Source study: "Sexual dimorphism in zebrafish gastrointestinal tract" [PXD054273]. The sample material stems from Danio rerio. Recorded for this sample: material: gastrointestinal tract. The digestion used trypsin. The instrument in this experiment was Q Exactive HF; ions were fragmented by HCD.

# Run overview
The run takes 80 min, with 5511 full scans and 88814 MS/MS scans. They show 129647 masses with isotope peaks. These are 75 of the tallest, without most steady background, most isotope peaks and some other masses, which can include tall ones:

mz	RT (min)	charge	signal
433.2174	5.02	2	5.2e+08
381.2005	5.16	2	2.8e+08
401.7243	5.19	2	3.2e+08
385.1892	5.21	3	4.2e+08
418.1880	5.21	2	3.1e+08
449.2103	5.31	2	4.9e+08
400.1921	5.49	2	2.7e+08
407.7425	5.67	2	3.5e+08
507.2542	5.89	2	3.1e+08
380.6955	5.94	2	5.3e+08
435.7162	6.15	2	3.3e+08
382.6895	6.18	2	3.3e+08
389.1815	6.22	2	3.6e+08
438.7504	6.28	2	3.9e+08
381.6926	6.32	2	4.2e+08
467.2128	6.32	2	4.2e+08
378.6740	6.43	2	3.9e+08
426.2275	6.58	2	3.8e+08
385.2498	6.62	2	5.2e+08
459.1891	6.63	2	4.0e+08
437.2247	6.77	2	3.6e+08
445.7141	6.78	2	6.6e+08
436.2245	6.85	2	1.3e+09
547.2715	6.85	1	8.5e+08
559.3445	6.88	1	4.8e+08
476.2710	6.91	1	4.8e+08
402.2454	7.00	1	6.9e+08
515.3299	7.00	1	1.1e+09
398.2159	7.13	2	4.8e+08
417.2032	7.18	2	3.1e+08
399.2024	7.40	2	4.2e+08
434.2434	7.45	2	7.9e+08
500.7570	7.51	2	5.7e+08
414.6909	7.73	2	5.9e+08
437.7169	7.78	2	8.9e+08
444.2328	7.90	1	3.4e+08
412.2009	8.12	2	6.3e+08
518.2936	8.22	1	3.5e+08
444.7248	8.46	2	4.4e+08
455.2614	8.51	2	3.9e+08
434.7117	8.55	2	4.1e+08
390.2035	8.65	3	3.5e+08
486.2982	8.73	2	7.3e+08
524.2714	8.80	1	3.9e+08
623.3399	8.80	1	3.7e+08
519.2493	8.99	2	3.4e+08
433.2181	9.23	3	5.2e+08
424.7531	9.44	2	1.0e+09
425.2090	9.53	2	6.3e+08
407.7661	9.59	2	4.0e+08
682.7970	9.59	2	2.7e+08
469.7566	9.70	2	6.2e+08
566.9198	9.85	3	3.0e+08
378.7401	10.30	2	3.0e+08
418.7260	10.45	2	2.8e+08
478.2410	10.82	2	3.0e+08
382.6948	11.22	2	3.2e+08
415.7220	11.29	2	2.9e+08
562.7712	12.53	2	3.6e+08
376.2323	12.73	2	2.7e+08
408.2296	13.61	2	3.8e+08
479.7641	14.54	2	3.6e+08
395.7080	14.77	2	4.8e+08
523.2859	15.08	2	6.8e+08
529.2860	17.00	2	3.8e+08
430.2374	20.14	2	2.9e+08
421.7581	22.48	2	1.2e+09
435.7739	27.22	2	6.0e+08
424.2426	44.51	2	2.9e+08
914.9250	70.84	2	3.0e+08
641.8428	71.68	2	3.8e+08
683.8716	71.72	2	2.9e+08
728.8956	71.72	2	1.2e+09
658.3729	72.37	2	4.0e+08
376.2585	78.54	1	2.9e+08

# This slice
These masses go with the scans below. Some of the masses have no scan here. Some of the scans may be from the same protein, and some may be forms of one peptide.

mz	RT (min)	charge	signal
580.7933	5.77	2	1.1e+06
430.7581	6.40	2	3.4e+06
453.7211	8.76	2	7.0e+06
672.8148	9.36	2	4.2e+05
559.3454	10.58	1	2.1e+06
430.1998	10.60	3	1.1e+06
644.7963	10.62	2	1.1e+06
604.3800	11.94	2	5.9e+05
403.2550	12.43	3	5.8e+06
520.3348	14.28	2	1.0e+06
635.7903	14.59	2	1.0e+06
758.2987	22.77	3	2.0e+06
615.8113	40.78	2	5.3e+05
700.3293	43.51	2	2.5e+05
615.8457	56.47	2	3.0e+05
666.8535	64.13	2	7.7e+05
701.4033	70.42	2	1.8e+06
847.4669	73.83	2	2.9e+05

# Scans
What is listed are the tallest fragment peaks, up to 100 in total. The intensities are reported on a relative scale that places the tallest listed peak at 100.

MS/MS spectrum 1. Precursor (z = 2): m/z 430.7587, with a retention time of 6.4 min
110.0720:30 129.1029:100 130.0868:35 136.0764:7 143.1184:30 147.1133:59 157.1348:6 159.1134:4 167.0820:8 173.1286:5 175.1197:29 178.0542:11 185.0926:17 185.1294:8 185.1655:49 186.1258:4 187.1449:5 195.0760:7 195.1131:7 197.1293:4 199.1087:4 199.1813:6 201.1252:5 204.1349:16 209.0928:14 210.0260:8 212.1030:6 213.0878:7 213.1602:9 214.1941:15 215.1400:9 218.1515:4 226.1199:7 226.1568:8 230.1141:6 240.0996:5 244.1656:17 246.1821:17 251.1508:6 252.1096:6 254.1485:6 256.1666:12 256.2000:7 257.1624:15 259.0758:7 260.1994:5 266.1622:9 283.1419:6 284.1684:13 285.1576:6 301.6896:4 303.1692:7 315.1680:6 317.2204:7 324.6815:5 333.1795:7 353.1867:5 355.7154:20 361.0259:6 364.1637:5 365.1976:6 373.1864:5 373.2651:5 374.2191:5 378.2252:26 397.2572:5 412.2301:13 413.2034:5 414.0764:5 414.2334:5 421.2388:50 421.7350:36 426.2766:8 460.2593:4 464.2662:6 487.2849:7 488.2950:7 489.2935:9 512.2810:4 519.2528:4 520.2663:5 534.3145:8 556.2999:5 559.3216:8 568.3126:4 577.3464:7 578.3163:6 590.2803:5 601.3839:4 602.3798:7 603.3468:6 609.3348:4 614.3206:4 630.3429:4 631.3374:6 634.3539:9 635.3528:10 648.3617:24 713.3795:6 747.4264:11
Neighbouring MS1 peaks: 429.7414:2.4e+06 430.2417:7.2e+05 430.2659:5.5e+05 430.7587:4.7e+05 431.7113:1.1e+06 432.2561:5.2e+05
Proposed peptide: LVNHLHK
Assignment confidence: 55%
Close rivals: VLNHLHK [40%]
The fragments do not clearly separate these candidates.
From: Pseudouridine-5'-phosphatase (pudp, A0A8M1N669), if the peptide is right
Assignments under the best match:
m/z 129.1029: y1-H2O
m/z 147.1133: y1
m/z 185.1655: a2
m/z 130.0868: y1-NH3
m/z 110.0720: imm H
m/z 648.3617: y5
m/z 284.1684: y2
m/z 747.4264: y6
m/z 266.1622: y2-H2O
m/z 213.1602: b2
m/z 534.3145: y4
m/z 577.3464: b5
m/z 464.2662: b4
m/z 631.3374: y5-NH3
m/z 374.2191: y6++
m/z 324.6815: y5++
m/z 397.2572: y3

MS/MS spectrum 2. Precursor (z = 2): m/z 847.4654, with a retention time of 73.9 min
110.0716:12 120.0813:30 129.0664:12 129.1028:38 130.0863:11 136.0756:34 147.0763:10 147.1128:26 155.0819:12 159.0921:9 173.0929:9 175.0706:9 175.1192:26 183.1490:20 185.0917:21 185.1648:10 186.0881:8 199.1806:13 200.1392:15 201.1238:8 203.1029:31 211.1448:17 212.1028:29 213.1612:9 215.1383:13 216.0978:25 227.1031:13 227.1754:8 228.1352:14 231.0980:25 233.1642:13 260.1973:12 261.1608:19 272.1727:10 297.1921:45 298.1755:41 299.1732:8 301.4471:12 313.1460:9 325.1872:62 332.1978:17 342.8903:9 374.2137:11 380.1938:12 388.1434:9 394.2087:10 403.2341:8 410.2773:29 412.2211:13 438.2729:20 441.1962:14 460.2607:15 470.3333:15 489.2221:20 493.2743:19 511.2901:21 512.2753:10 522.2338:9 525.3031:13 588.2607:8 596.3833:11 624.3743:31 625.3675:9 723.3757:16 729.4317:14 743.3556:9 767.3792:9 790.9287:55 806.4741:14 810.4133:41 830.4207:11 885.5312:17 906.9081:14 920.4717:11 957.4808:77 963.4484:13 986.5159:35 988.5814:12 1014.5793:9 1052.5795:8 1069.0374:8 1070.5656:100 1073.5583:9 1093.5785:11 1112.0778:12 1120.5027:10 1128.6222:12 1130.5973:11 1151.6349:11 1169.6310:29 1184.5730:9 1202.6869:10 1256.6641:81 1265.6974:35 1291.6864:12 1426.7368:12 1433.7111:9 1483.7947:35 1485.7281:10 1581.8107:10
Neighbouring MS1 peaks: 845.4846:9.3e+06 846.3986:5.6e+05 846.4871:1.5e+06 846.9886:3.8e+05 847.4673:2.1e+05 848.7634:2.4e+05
Proposed peptide: IPGGISVIFSSYVAQR
Assignment confidence: 99%
From: Cytochrome P450 46A1.3 isoform X1 (cyp46a1.3, A0AC58I4Y0)
Assignments:
m/z 1070.5656: y9
m/z 1256.6641: y11
m/z 957.4808: y8
m/z 325.1872: b4
m/z 790.9287: y15++
m/z 297.1921: a4
m/z 810.4133: y7
m/z 1483.7947: y14
m/z 136.0756: imm Y
m/z 624.3743: b7
m/z 120.0813: imm F
m/z 212.1028: PGG internal
m/z 410.2773: a5
m/z 1169.6310: y10
m/z 175.1192: y1
m/z 511.2901: PGGISV internal
m/z 438.2729: b5
m/z 183.1490: a2
m/z 211.1448: b2
m/z 723.3757: y6
m/z 228.1352: GGI internal
m/z 525.3031: b6
m/z 412.2211: PGGIS internal
m/z 374.2137: y3
m/z 299.1732: VAQ internal

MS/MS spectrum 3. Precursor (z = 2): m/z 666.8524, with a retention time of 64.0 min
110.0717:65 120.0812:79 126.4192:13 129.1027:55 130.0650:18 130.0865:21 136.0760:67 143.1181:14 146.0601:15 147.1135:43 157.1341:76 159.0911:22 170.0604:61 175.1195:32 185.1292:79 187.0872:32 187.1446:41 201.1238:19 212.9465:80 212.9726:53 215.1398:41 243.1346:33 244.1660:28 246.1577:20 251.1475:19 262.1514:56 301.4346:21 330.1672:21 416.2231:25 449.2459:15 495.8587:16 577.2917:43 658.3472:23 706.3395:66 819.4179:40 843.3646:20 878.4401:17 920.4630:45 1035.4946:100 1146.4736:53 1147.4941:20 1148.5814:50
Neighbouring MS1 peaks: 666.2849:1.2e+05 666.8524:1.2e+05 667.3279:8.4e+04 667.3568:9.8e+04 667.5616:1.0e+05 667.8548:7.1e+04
Proposed peptide: ALLDTLELSDSR
Assignment confidence: 99%
From: Neutral alpha-glucosidase AB (ganabb, F1Q6Z9)
Assignments:
m/z 1035.4946: y9
m/z 185.1292: b2
m/z 157.1341: a2
m/z 706.3395: y6
m/z 262.1514: y2
m/z 1148.5814: y10
m/z 920.4630: y8
m/z 577.2917: y5
m/z 819.4179: y7
m/z 175.1195: y1
m/z 658.3472: prec-NH3++
m/z 330.1672: LDT internal

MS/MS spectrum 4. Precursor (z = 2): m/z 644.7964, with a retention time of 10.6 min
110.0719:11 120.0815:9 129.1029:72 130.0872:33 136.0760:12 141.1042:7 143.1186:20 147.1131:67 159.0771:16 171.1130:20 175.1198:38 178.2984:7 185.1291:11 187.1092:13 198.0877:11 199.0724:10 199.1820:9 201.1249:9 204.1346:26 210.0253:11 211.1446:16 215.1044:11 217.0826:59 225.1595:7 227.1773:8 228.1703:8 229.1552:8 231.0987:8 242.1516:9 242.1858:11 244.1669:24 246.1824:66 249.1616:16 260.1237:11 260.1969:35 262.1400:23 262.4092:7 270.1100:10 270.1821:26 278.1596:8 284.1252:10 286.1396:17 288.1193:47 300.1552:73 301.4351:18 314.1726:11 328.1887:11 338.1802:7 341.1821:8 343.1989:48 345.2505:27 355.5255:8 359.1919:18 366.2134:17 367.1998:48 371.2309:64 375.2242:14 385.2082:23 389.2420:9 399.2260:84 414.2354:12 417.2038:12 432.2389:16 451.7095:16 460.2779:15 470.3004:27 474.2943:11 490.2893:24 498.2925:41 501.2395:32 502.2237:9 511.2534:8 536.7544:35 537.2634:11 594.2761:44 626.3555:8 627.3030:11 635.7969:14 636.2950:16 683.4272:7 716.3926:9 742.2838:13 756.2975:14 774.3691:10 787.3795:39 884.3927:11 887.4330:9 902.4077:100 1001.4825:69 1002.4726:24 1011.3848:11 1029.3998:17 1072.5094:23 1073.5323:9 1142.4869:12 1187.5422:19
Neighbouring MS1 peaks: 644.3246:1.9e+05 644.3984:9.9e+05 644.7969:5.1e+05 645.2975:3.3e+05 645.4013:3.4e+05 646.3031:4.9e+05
Proposed peptide: TN(+0.98)AVDC(+57.02)HTEIK
Assignment confidence: 99%
From: Tetraspanin (cd81a, Q6PFU1)
Assignments:
m/z 902.4077: y7
m/z 129.1029: y1-H2O
m/z 1001.4825: y8
m/z 147.1131: y1
m/z 371.2309: y3-H2O
m/z 217.0826: b2
m/z 288.1193: b3
m/z 594.2761: y10++
m/z 787.3795: y6
m/z 536.7544: y9++
m/z 260.1969: y2
m/z 130.0872: y1-NH3
m/z 501.2395: y8++
m/z 490.2893: y4
m/z 1072.5094: y9
m/z 171.1130: AV internal
m/z 143.1186: AV-CO internal
m/z 1187.5422: y10
m/z 286.1396: N(+0.98)AV internal
m/z 1029.3998: b9
m/z 451.7095: y7++
m/z 636.2950: prec-H2O++ iso1
m/z 635.7969: prec-H2O++
m/z 187.1092: VD-CO internal
m/z 1142.4869: b10
m/z 884.3927: y7-H2O
m/z 1011.3848: b9-H2O
m/z 260.1237: a3
m/z 242.1858: y2-H2O
m/z 110.0719: imm H
m/z 314.1726: y5++
m/z 215.1044: VD internal
m/z 199.0724: b2-H2O
m/z 270.1100: b3-H2O
m/z 502.2237: b5
m/z 389.2420: y3
m/z 231.0987: TE internal

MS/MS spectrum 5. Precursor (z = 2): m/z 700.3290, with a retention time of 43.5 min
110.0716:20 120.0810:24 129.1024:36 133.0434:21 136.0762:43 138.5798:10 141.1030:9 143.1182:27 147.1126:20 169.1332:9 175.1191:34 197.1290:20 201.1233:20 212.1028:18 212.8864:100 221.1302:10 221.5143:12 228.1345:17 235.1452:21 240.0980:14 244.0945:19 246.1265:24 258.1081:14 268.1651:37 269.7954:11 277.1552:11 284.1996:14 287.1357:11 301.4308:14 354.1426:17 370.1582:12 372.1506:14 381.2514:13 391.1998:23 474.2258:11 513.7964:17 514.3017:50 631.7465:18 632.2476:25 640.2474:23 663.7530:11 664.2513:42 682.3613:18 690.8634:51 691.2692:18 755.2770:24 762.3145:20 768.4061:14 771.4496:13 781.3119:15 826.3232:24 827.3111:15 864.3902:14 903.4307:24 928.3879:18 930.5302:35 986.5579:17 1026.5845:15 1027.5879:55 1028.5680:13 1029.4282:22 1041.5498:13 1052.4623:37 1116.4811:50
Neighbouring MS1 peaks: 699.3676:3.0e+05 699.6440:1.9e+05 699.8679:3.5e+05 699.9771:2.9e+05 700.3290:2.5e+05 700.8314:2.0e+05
Proposed peptide: GLISTFNEM(+15.99)SER
Assignment confidence: 99%
From: Cytochrome P450 46A1.3 isoform X1 (cyp46a1.3, A0AC58I4Y0)
Assignments:
m/z 1116.4811: y9
m/z 175.1191: y1
m/z 143.1182: a2
m/z 120.0810: imm F
m/z 391.1998: y3
m/z 1029.4282: y8
m/z 928.3879: y7
m/z 781.3119: y6
m/z 284.1996: b3
m/z 864.3902: y7-CH4SO
m/z 287.1357: y2-NH3

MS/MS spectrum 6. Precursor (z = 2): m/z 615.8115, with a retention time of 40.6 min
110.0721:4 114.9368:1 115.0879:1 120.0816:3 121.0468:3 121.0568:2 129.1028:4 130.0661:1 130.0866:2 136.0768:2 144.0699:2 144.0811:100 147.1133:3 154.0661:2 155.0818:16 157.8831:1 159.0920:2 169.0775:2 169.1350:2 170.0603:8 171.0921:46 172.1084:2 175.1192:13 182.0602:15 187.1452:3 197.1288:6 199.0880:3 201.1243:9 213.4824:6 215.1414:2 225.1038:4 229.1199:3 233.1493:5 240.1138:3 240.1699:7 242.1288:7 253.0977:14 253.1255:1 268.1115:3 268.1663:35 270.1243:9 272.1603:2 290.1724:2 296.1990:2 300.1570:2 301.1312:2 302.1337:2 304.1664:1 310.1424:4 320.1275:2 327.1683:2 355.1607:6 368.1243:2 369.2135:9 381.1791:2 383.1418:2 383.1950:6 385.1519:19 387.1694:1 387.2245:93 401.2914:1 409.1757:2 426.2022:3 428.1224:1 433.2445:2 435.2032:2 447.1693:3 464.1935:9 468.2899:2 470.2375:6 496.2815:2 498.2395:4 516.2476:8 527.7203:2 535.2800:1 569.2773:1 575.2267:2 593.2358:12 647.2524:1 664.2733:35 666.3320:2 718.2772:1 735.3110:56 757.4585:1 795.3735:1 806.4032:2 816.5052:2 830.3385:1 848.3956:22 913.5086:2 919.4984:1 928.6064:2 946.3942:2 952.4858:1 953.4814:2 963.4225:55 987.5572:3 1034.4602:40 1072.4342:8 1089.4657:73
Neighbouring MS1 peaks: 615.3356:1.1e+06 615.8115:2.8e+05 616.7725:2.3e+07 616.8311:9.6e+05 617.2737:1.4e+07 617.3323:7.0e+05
Proposed peptide: unassigned

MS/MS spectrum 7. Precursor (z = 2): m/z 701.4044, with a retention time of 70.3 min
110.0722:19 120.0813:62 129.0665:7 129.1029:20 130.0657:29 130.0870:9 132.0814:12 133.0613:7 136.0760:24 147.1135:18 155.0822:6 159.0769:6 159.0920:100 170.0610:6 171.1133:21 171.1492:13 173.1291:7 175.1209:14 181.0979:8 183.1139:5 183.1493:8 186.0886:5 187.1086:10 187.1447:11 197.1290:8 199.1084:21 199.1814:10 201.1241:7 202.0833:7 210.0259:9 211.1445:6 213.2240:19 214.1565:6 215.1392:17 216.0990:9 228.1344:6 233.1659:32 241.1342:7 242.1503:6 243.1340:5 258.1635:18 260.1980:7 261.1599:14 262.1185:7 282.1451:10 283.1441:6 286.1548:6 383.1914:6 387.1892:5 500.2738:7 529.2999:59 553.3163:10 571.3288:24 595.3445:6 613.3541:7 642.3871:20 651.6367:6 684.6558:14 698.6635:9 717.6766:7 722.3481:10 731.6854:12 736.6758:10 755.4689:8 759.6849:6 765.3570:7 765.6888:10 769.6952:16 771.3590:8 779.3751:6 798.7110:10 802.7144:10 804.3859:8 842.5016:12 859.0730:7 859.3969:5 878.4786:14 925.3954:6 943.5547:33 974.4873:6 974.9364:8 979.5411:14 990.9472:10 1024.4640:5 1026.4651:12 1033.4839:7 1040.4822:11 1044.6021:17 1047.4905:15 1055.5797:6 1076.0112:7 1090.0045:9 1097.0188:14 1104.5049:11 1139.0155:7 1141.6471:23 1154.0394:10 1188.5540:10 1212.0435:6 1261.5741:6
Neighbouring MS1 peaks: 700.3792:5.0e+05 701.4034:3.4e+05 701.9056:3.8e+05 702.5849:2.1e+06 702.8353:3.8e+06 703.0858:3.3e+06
Proposed peptide: LFPTTSLLPGVEK
Assignment confidence: 99%
From: Pseudouridine-5'-phosphatase (pudp, A0A8M1N669)
Assignments:
m/z 120.0813: imm F
m/z 529.2999: y5
m/z 943.5547: y9
m/z 233.1659: a2
m/z 571.3288: y11++
m/z 1141.6471: y11
m/z 129.1029: y1-H2O
m/z 642.3871: y6
m/z 147.1135: y1
m/z 1044.6021: y10
m/z 261.1599: b2
m/z 842.5016: y8
m/z 130.0870: y1-NH3
m/z 755.4689: y7
m/z 613.3541: PTTSLL internal
m/z 500.2738: PTTSL internal
m/z 383.1914: PGVE internal
m/z 387.1892: PTTS internal

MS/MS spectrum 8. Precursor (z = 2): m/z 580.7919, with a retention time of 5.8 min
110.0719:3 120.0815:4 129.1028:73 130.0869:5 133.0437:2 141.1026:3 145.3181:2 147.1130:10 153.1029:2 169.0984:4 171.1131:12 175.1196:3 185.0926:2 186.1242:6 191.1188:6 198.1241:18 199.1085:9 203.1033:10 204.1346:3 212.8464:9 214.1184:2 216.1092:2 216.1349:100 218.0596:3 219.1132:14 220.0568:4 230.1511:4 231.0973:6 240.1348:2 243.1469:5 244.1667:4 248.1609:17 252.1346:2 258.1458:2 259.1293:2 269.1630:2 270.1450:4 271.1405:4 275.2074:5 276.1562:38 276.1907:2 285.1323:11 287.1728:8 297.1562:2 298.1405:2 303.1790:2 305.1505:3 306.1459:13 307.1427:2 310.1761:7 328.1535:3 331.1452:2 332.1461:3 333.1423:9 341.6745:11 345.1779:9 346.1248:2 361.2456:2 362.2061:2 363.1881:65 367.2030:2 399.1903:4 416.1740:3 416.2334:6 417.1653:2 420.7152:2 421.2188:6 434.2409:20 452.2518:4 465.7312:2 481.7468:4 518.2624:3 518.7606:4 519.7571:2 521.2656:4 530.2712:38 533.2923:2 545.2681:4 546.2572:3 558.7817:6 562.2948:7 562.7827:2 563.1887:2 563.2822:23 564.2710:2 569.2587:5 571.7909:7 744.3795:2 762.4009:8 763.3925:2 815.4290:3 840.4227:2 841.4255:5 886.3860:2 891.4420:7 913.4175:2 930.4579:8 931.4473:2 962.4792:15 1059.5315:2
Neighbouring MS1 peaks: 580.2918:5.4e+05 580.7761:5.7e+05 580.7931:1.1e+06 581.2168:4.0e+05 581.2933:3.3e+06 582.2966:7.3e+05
Proposed peptide: TPAETQEEKK
Assignment confidence: 99%
From: Ras-related protein Rab-25 (rab25b, Q4KME3)
Assignments:
m/z 129.1028: y1-H2O
m/z 530.2712: y9++
m/z 962.4792: y8
m/z 171.1131: a2
m/z 147.1130: y1
m/z 199.1085: b2
m/z 762.4009: y6
m/z 571.7909: prec-H2O++
m/z 891.4420: y7
m/z 275.2074: y2
m/z 130.0869: y1-NH3
m/z 270.1450: b3
m/z 521.2656: y9-H2O++
m/z 399.1903: b4
m/z 481.7468: y8++
m/z 744.3795: y6-H2O
m/z 886.3860: b8
m/z 1059.5315: y9
m/z 252.1346: b3-H2O
m/z 533.2923: y4

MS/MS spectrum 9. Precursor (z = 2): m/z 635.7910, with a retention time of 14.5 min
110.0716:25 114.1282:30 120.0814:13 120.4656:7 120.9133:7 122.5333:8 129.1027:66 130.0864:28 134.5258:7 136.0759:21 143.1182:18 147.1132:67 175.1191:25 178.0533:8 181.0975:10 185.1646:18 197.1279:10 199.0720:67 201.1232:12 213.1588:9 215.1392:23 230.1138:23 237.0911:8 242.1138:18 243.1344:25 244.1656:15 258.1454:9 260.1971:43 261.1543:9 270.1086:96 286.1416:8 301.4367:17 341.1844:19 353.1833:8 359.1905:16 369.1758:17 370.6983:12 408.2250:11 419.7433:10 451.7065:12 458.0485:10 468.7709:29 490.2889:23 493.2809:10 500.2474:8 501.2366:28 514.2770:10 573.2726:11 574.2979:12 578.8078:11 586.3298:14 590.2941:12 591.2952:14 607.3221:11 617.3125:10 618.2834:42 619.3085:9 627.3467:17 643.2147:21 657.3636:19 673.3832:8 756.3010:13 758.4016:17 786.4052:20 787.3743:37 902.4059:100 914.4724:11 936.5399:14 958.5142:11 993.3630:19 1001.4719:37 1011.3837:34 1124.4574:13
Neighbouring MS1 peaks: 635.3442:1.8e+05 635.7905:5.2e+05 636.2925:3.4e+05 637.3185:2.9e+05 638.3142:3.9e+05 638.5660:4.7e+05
Compared with scan 4, the neutral mass is about 18.01 Da lighter. The peaks in common include scan 4's y1, y2, y4, y6, y7, y7++, y8 and y8++. Shifted by that mass: scan 4's b2 to 199.0720, b3 to 270.1086, b9 to 1011.3837, b10 to 1124.4574.
Proposed peptide: TN(-17.03)AVDC(+57.02)HTEIK
Assignment confidence: 75%
From: Tetraspanin (cd81a, Q6PFU1), if the peptide is right
Assignments:
m/z 902.4059: y7
m/z 270.1086: b3
m/z 147.1132: y1
m/z 199.0720: b2
m/z 129.1027: y1-H2O
m/z 260.1971: y2
m/z 1001.4719: y8
m/z 787.3743: y6
m/z 1011.3837: b9
m/z 501.2366: y8++
m/z 130.0864: y1-NH3
m/z 243.1344: EI internal
m/z 110.0716: imm H
m/z 215.1392: EI-CO internal
m/z 490.2889: y4
m/z 993.3630: b9-H2O
m/z 341.1844: a4
m/z 242.1138: a3
m/z 369.1758: b4
m/z 627.3467: y5
m/z 1124.4574: b10
m/z 451.7065: y7++
m/z 286.1416: AVD internal

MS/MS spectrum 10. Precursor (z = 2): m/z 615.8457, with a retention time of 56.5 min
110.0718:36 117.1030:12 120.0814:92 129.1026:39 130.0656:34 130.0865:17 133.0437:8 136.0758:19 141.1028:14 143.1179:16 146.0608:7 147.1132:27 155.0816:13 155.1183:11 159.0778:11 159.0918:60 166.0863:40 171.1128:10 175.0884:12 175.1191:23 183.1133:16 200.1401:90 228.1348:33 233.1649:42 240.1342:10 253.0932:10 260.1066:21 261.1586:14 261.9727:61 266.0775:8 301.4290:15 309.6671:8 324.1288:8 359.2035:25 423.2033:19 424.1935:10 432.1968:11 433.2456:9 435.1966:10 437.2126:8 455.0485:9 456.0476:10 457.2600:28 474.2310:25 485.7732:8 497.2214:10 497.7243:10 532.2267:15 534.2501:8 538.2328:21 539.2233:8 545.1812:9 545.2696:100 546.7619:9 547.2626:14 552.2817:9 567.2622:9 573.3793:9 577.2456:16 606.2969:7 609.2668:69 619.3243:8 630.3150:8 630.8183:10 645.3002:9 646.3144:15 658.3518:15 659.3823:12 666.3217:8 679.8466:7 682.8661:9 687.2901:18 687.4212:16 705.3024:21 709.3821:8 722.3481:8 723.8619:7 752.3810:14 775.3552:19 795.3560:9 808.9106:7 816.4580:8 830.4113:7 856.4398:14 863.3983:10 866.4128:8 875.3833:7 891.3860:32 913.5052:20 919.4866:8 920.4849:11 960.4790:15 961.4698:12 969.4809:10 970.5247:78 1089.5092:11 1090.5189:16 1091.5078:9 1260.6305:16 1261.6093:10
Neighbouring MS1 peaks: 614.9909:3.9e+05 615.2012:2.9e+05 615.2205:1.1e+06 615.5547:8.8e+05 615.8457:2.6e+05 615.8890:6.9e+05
Proposed peptide: LFGPENTALIR
Assignment confidence: 90%
From: Neutral alpha-glucosidase AB (ganabb, F1Q6Z9)
Assignments:
m/z 120.0814: imm F
m/z 970.5247: y9
m/z 233.1649: a2
m/z 457.2600: y8++
m/z 175.1191: y1
m/z 913.5052: y8
m/z 687.4212: y6
m/z 261.1586: b2
m/z 573.3793: y5
m/z 485.7732: y9++
m/z 816.4580: y7
m/z 830.4113: b8

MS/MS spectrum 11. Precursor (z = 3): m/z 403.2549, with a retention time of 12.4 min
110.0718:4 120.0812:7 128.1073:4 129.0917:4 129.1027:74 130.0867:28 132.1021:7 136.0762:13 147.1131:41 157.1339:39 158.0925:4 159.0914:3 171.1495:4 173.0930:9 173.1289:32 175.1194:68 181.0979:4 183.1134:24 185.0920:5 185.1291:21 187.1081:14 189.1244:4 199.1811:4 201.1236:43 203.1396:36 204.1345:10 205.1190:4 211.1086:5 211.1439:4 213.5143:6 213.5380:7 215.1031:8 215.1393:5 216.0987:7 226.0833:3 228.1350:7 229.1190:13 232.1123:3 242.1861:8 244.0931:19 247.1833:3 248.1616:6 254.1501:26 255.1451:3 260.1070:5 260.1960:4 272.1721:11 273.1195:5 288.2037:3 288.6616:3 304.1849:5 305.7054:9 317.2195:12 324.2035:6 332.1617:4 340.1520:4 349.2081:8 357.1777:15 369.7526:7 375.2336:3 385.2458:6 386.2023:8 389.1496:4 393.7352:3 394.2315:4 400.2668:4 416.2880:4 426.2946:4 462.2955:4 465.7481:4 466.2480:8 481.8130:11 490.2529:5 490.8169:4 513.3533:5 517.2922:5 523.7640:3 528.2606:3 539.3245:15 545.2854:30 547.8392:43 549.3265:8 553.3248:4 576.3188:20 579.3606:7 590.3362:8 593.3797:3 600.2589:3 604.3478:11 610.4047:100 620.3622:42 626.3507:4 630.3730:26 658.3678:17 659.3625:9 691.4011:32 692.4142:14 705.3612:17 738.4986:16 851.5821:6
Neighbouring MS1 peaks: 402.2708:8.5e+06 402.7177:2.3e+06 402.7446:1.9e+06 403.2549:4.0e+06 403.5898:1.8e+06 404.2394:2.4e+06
Proposed peptide: INELKPLKPR
Assignment confidence: 60%
Close rivals: INELKPIKPR [35%]
I/L variants: identical fragment masses.
From: Neutral alpha-glucosidase AB (ganabb, F1Q6Z9)
Assignments under the best match:
m/z 610.4047: y5
m/z 175.1194: y1
m/z 547.8392: y9++
m/z 738.4986: y6
m/z 539.3245: y9-NH3++
m/z 357.1777: b3
m/z 481.8130: y8-H2O++
m/z 272.1721: y2
m/z 305.7054: y5++
m/z 228.1350: b2
m/z 369.7526: y6++
m/z 851.5821: y7
m/z 211.1086: b2-NH3
m/z 513.3533: y4
m/z 426.2946: y7++
m/z 400.2668: y3
m/z 490.8169: y8++
m/z 158.0925: y1-NH3
m/z 340.1520: b3-NH3
m/z 593.3797: y5-NH3
m/z 255.1451: y2-NH3

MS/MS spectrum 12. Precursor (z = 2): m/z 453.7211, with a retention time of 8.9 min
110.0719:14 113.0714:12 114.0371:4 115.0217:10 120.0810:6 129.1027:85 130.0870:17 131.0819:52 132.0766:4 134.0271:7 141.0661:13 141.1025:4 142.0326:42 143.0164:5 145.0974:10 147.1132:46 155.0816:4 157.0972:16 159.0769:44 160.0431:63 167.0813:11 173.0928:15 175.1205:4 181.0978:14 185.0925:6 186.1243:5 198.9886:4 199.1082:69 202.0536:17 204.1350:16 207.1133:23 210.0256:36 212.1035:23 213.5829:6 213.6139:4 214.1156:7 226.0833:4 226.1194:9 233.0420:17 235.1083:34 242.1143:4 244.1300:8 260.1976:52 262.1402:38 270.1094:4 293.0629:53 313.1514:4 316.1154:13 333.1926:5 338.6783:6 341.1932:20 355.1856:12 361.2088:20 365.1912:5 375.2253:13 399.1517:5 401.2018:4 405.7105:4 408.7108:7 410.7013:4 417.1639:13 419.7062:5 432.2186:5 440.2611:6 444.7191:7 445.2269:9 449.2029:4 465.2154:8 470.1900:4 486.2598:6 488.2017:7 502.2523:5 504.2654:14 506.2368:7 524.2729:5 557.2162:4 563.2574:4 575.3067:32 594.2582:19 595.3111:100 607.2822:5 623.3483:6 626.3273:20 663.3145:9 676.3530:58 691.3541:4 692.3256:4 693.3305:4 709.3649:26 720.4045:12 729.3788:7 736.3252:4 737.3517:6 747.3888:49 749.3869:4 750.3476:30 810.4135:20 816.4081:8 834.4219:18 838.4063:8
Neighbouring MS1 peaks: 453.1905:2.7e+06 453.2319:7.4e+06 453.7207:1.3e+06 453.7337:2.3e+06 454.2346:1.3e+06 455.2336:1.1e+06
Proposed peptide: GVGVEGC(+57.02)TK
Assignment confidence: 70%
From: Tetraspanin (cd81a, Q6PFU1), if the peptide is right
Assignments:
m/z 129.1027: a2
m/z 147.1132: y1
m/z 750.3476: y7
m/z 594.2582: y5
m/z 130.0870: y1-NH3
m/z 157.0972: b2
m/z 465.2154: y4
m/z 214.1156: b3
m/z 444.7191: prec-H2O++
m/z 186.1243: a3
m/z 693.3305: y6

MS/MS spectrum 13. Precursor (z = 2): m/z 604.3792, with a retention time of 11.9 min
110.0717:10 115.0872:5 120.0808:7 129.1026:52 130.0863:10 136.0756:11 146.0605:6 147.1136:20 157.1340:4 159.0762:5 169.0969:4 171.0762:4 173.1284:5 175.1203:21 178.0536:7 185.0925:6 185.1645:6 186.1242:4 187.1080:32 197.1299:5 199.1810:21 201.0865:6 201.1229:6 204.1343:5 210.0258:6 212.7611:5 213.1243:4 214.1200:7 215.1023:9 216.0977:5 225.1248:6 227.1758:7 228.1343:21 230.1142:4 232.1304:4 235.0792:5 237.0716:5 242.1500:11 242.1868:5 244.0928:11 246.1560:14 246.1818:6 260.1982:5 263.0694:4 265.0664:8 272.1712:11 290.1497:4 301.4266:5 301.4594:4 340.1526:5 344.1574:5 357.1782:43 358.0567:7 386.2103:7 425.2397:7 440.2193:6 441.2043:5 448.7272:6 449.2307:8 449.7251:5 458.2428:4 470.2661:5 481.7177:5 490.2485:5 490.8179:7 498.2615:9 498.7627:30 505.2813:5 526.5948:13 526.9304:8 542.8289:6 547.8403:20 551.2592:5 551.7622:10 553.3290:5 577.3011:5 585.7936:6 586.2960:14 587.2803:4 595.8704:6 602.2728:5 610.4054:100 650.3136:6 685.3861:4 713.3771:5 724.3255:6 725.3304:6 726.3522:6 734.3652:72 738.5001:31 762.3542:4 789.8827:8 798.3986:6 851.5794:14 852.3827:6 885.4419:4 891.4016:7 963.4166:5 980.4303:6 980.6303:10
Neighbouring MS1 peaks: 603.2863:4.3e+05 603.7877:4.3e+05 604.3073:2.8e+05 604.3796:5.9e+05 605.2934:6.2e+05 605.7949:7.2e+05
Proposed peptide: INELKPLKPR
Assignment confidence: 60%
Close rivals: INELKPIKPR [35%]
I/L variants: identical fragment masses.
From: Neutral alpha-glucosidase AB (ganabb, F1Q6Z9)
Assignments under the best match:
m/z 610.4054: y5
m/z 357.1782: b3
m/z 738.5001: y6
m/z 228.1343: b2
m/z 175.1203: y1
m/z 547.8403: y9++
m/z 851.5794: y7
m/z 272.1712: y2
m/z 980.6303: y8
m/z 490.8179: y8++
m/z 595.8704: prec-NH3++
m/z 470.2661: b4
m/z 340.1526: b3-NH3

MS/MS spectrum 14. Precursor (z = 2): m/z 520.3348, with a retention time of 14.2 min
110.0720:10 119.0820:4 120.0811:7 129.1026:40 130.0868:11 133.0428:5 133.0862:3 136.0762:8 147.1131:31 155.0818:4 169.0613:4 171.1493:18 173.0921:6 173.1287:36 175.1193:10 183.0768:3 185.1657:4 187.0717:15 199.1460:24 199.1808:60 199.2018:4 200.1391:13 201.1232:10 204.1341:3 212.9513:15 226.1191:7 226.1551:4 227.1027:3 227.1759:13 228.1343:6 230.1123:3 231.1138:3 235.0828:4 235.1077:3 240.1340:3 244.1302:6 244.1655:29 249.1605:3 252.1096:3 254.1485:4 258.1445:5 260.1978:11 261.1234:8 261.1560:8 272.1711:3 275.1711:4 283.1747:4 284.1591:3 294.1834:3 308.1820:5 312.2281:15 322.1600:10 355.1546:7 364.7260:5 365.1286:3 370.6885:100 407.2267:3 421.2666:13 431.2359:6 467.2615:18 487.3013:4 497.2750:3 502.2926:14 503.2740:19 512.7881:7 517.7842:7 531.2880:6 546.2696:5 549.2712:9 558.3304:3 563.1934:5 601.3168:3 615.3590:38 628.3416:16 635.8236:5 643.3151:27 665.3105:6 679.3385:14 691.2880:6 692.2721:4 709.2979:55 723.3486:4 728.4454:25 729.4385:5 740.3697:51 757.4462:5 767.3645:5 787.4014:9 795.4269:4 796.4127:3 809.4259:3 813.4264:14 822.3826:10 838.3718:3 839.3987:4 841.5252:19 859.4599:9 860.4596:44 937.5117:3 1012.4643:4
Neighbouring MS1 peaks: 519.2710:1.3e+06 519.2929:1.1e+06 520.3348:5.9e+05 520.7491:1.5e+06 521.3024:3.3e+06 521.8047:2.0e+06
Proposed peptide: VVILGASKPR
Assignment confidence: 99%
From: Neutral alpha-glucosidase AB (ganabb, F1Q6Z9)
Assignments:
m/z 615.3590: y6
m/z 728.4454: y7
m/z 199.1460: b2
m/z 841.5252: y8
m/z 171.1493: a2
m/z 312.2281: b3
m/z 421.2666: y8++
m/z 175.1193: y1
m/z 308.1820: y6++
m/z 364.7260: y7++
m/z 487.3013: y4
m/z 272.1711: y2
m/z 558.3304: y5

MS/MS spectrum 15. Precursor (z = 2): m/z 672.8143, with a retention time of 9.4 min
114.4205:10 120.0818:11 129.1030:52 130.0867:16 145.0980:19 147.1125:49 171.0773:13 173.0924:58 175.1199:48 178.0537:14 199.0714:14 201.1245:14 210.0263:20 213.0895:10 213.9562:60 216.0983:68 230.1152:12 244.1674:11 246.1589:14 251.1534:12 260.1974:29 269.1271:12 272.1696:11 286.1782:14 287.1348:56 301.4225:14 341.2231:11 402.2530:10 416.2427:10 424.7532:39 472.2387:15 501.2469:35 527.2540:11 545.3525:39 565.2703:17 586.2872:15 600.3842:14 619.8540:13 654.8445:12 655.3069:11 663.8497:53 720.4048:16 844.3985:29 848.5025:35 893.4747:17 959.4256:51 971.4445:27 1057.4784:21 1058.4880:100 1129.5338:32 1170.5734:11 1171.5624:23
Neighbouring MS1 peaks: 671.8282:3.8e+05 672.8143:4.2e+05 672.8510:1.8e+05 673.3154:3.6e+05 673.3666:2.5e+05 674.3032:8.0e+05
Proposed peptide: TNAVDC(+57.02)H(+57.02)TEIK
Assignment confidence: 50%
Close rivals: TNAVDC(+57.02)HTE(+57.02)IK [20%]
Localization is not certain.
From: Tetraspanin (cd81a, Q6PFU1), if the peptide is right
Assignments under the best match:
m/z 1058.4880: y8
m/z 216.0983: b2
m/z 287.1348: b3
m/z 129.1030: y1-H2O
m/z 959.4256: y7
m/z 147.1125: y1
m/z 1129.5338: y9
m/z 844.3985: y6
m/z 260.1974: y2
m/z 565.2703: y9++
m/z 130.0867: y1-NH3
m/z 199.0714: b2-NH3
m/z 269.1271: b3-H2O

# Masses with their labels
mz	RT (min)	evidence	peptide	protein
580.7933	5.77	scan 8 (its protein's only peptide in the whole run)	TPAETQEEKK	rab25b (rests on one peptide)
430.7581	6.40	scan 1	LVNHLHK (uncertain)	pudp, if the peptide is right
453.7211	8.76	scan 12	GVGVEGC(+57.02)TK (uncertain)	cd81a, if the peptide is right
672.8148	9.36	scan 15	TNAVDC(+57.02)H(+57.02)TEIK (uncertain)	cd81a, if the peptide is right
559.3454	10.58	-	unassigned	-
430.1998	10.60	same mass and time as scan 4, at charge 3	TN(+0.98)AVDC(+57.02)HTEIK	cd81a
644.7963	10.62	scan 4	TN(+0.98)AVDC(+57.02)HTEIK	cd81a
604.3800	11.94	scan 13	INELKPLKPR (I or L uncertain)	ganabb
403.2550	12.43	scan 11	INELKPLKPR (I or L uncertain)	ganabb
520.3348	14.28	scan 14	VVILGASKPR	ganabb
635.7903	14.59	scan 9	TN(-17.03)AVDC(+57.02)HTEIK (uncertain)	cd81a, if the peptide is right
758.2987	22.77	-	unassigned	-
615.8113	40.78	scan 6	unassigned	-
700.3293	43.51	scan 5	GLISTFNEM(+15.99)SER	cyp46a1.3
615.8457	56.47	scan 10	LFGPENTALIR	ganabb
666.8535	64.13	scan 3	ALLDTLELSDSR	ganabb
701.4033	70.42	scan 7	LFPTTSLLPGVEK	pudp
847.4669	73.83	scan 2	IPGGISVIFSSYVAQR	cyp46a1.3

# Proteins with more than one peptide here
- Scans 2 and 5: 2 peptides of Cytochrome P450 46A1.3 isoform X1 (cyp46a1.3, A0AC58I4Y0). These scans cover residues 156-167 and 395-410 of its 499 residues.
- Scans 3, 10, 11, 13 and 14: 4 peptides of Neutral alpha-glucosidase AB (ganabb, F1Q6Z9). These scans cover residues 56-67, 97-106, 680-690 and 884-893 of its 941 residues.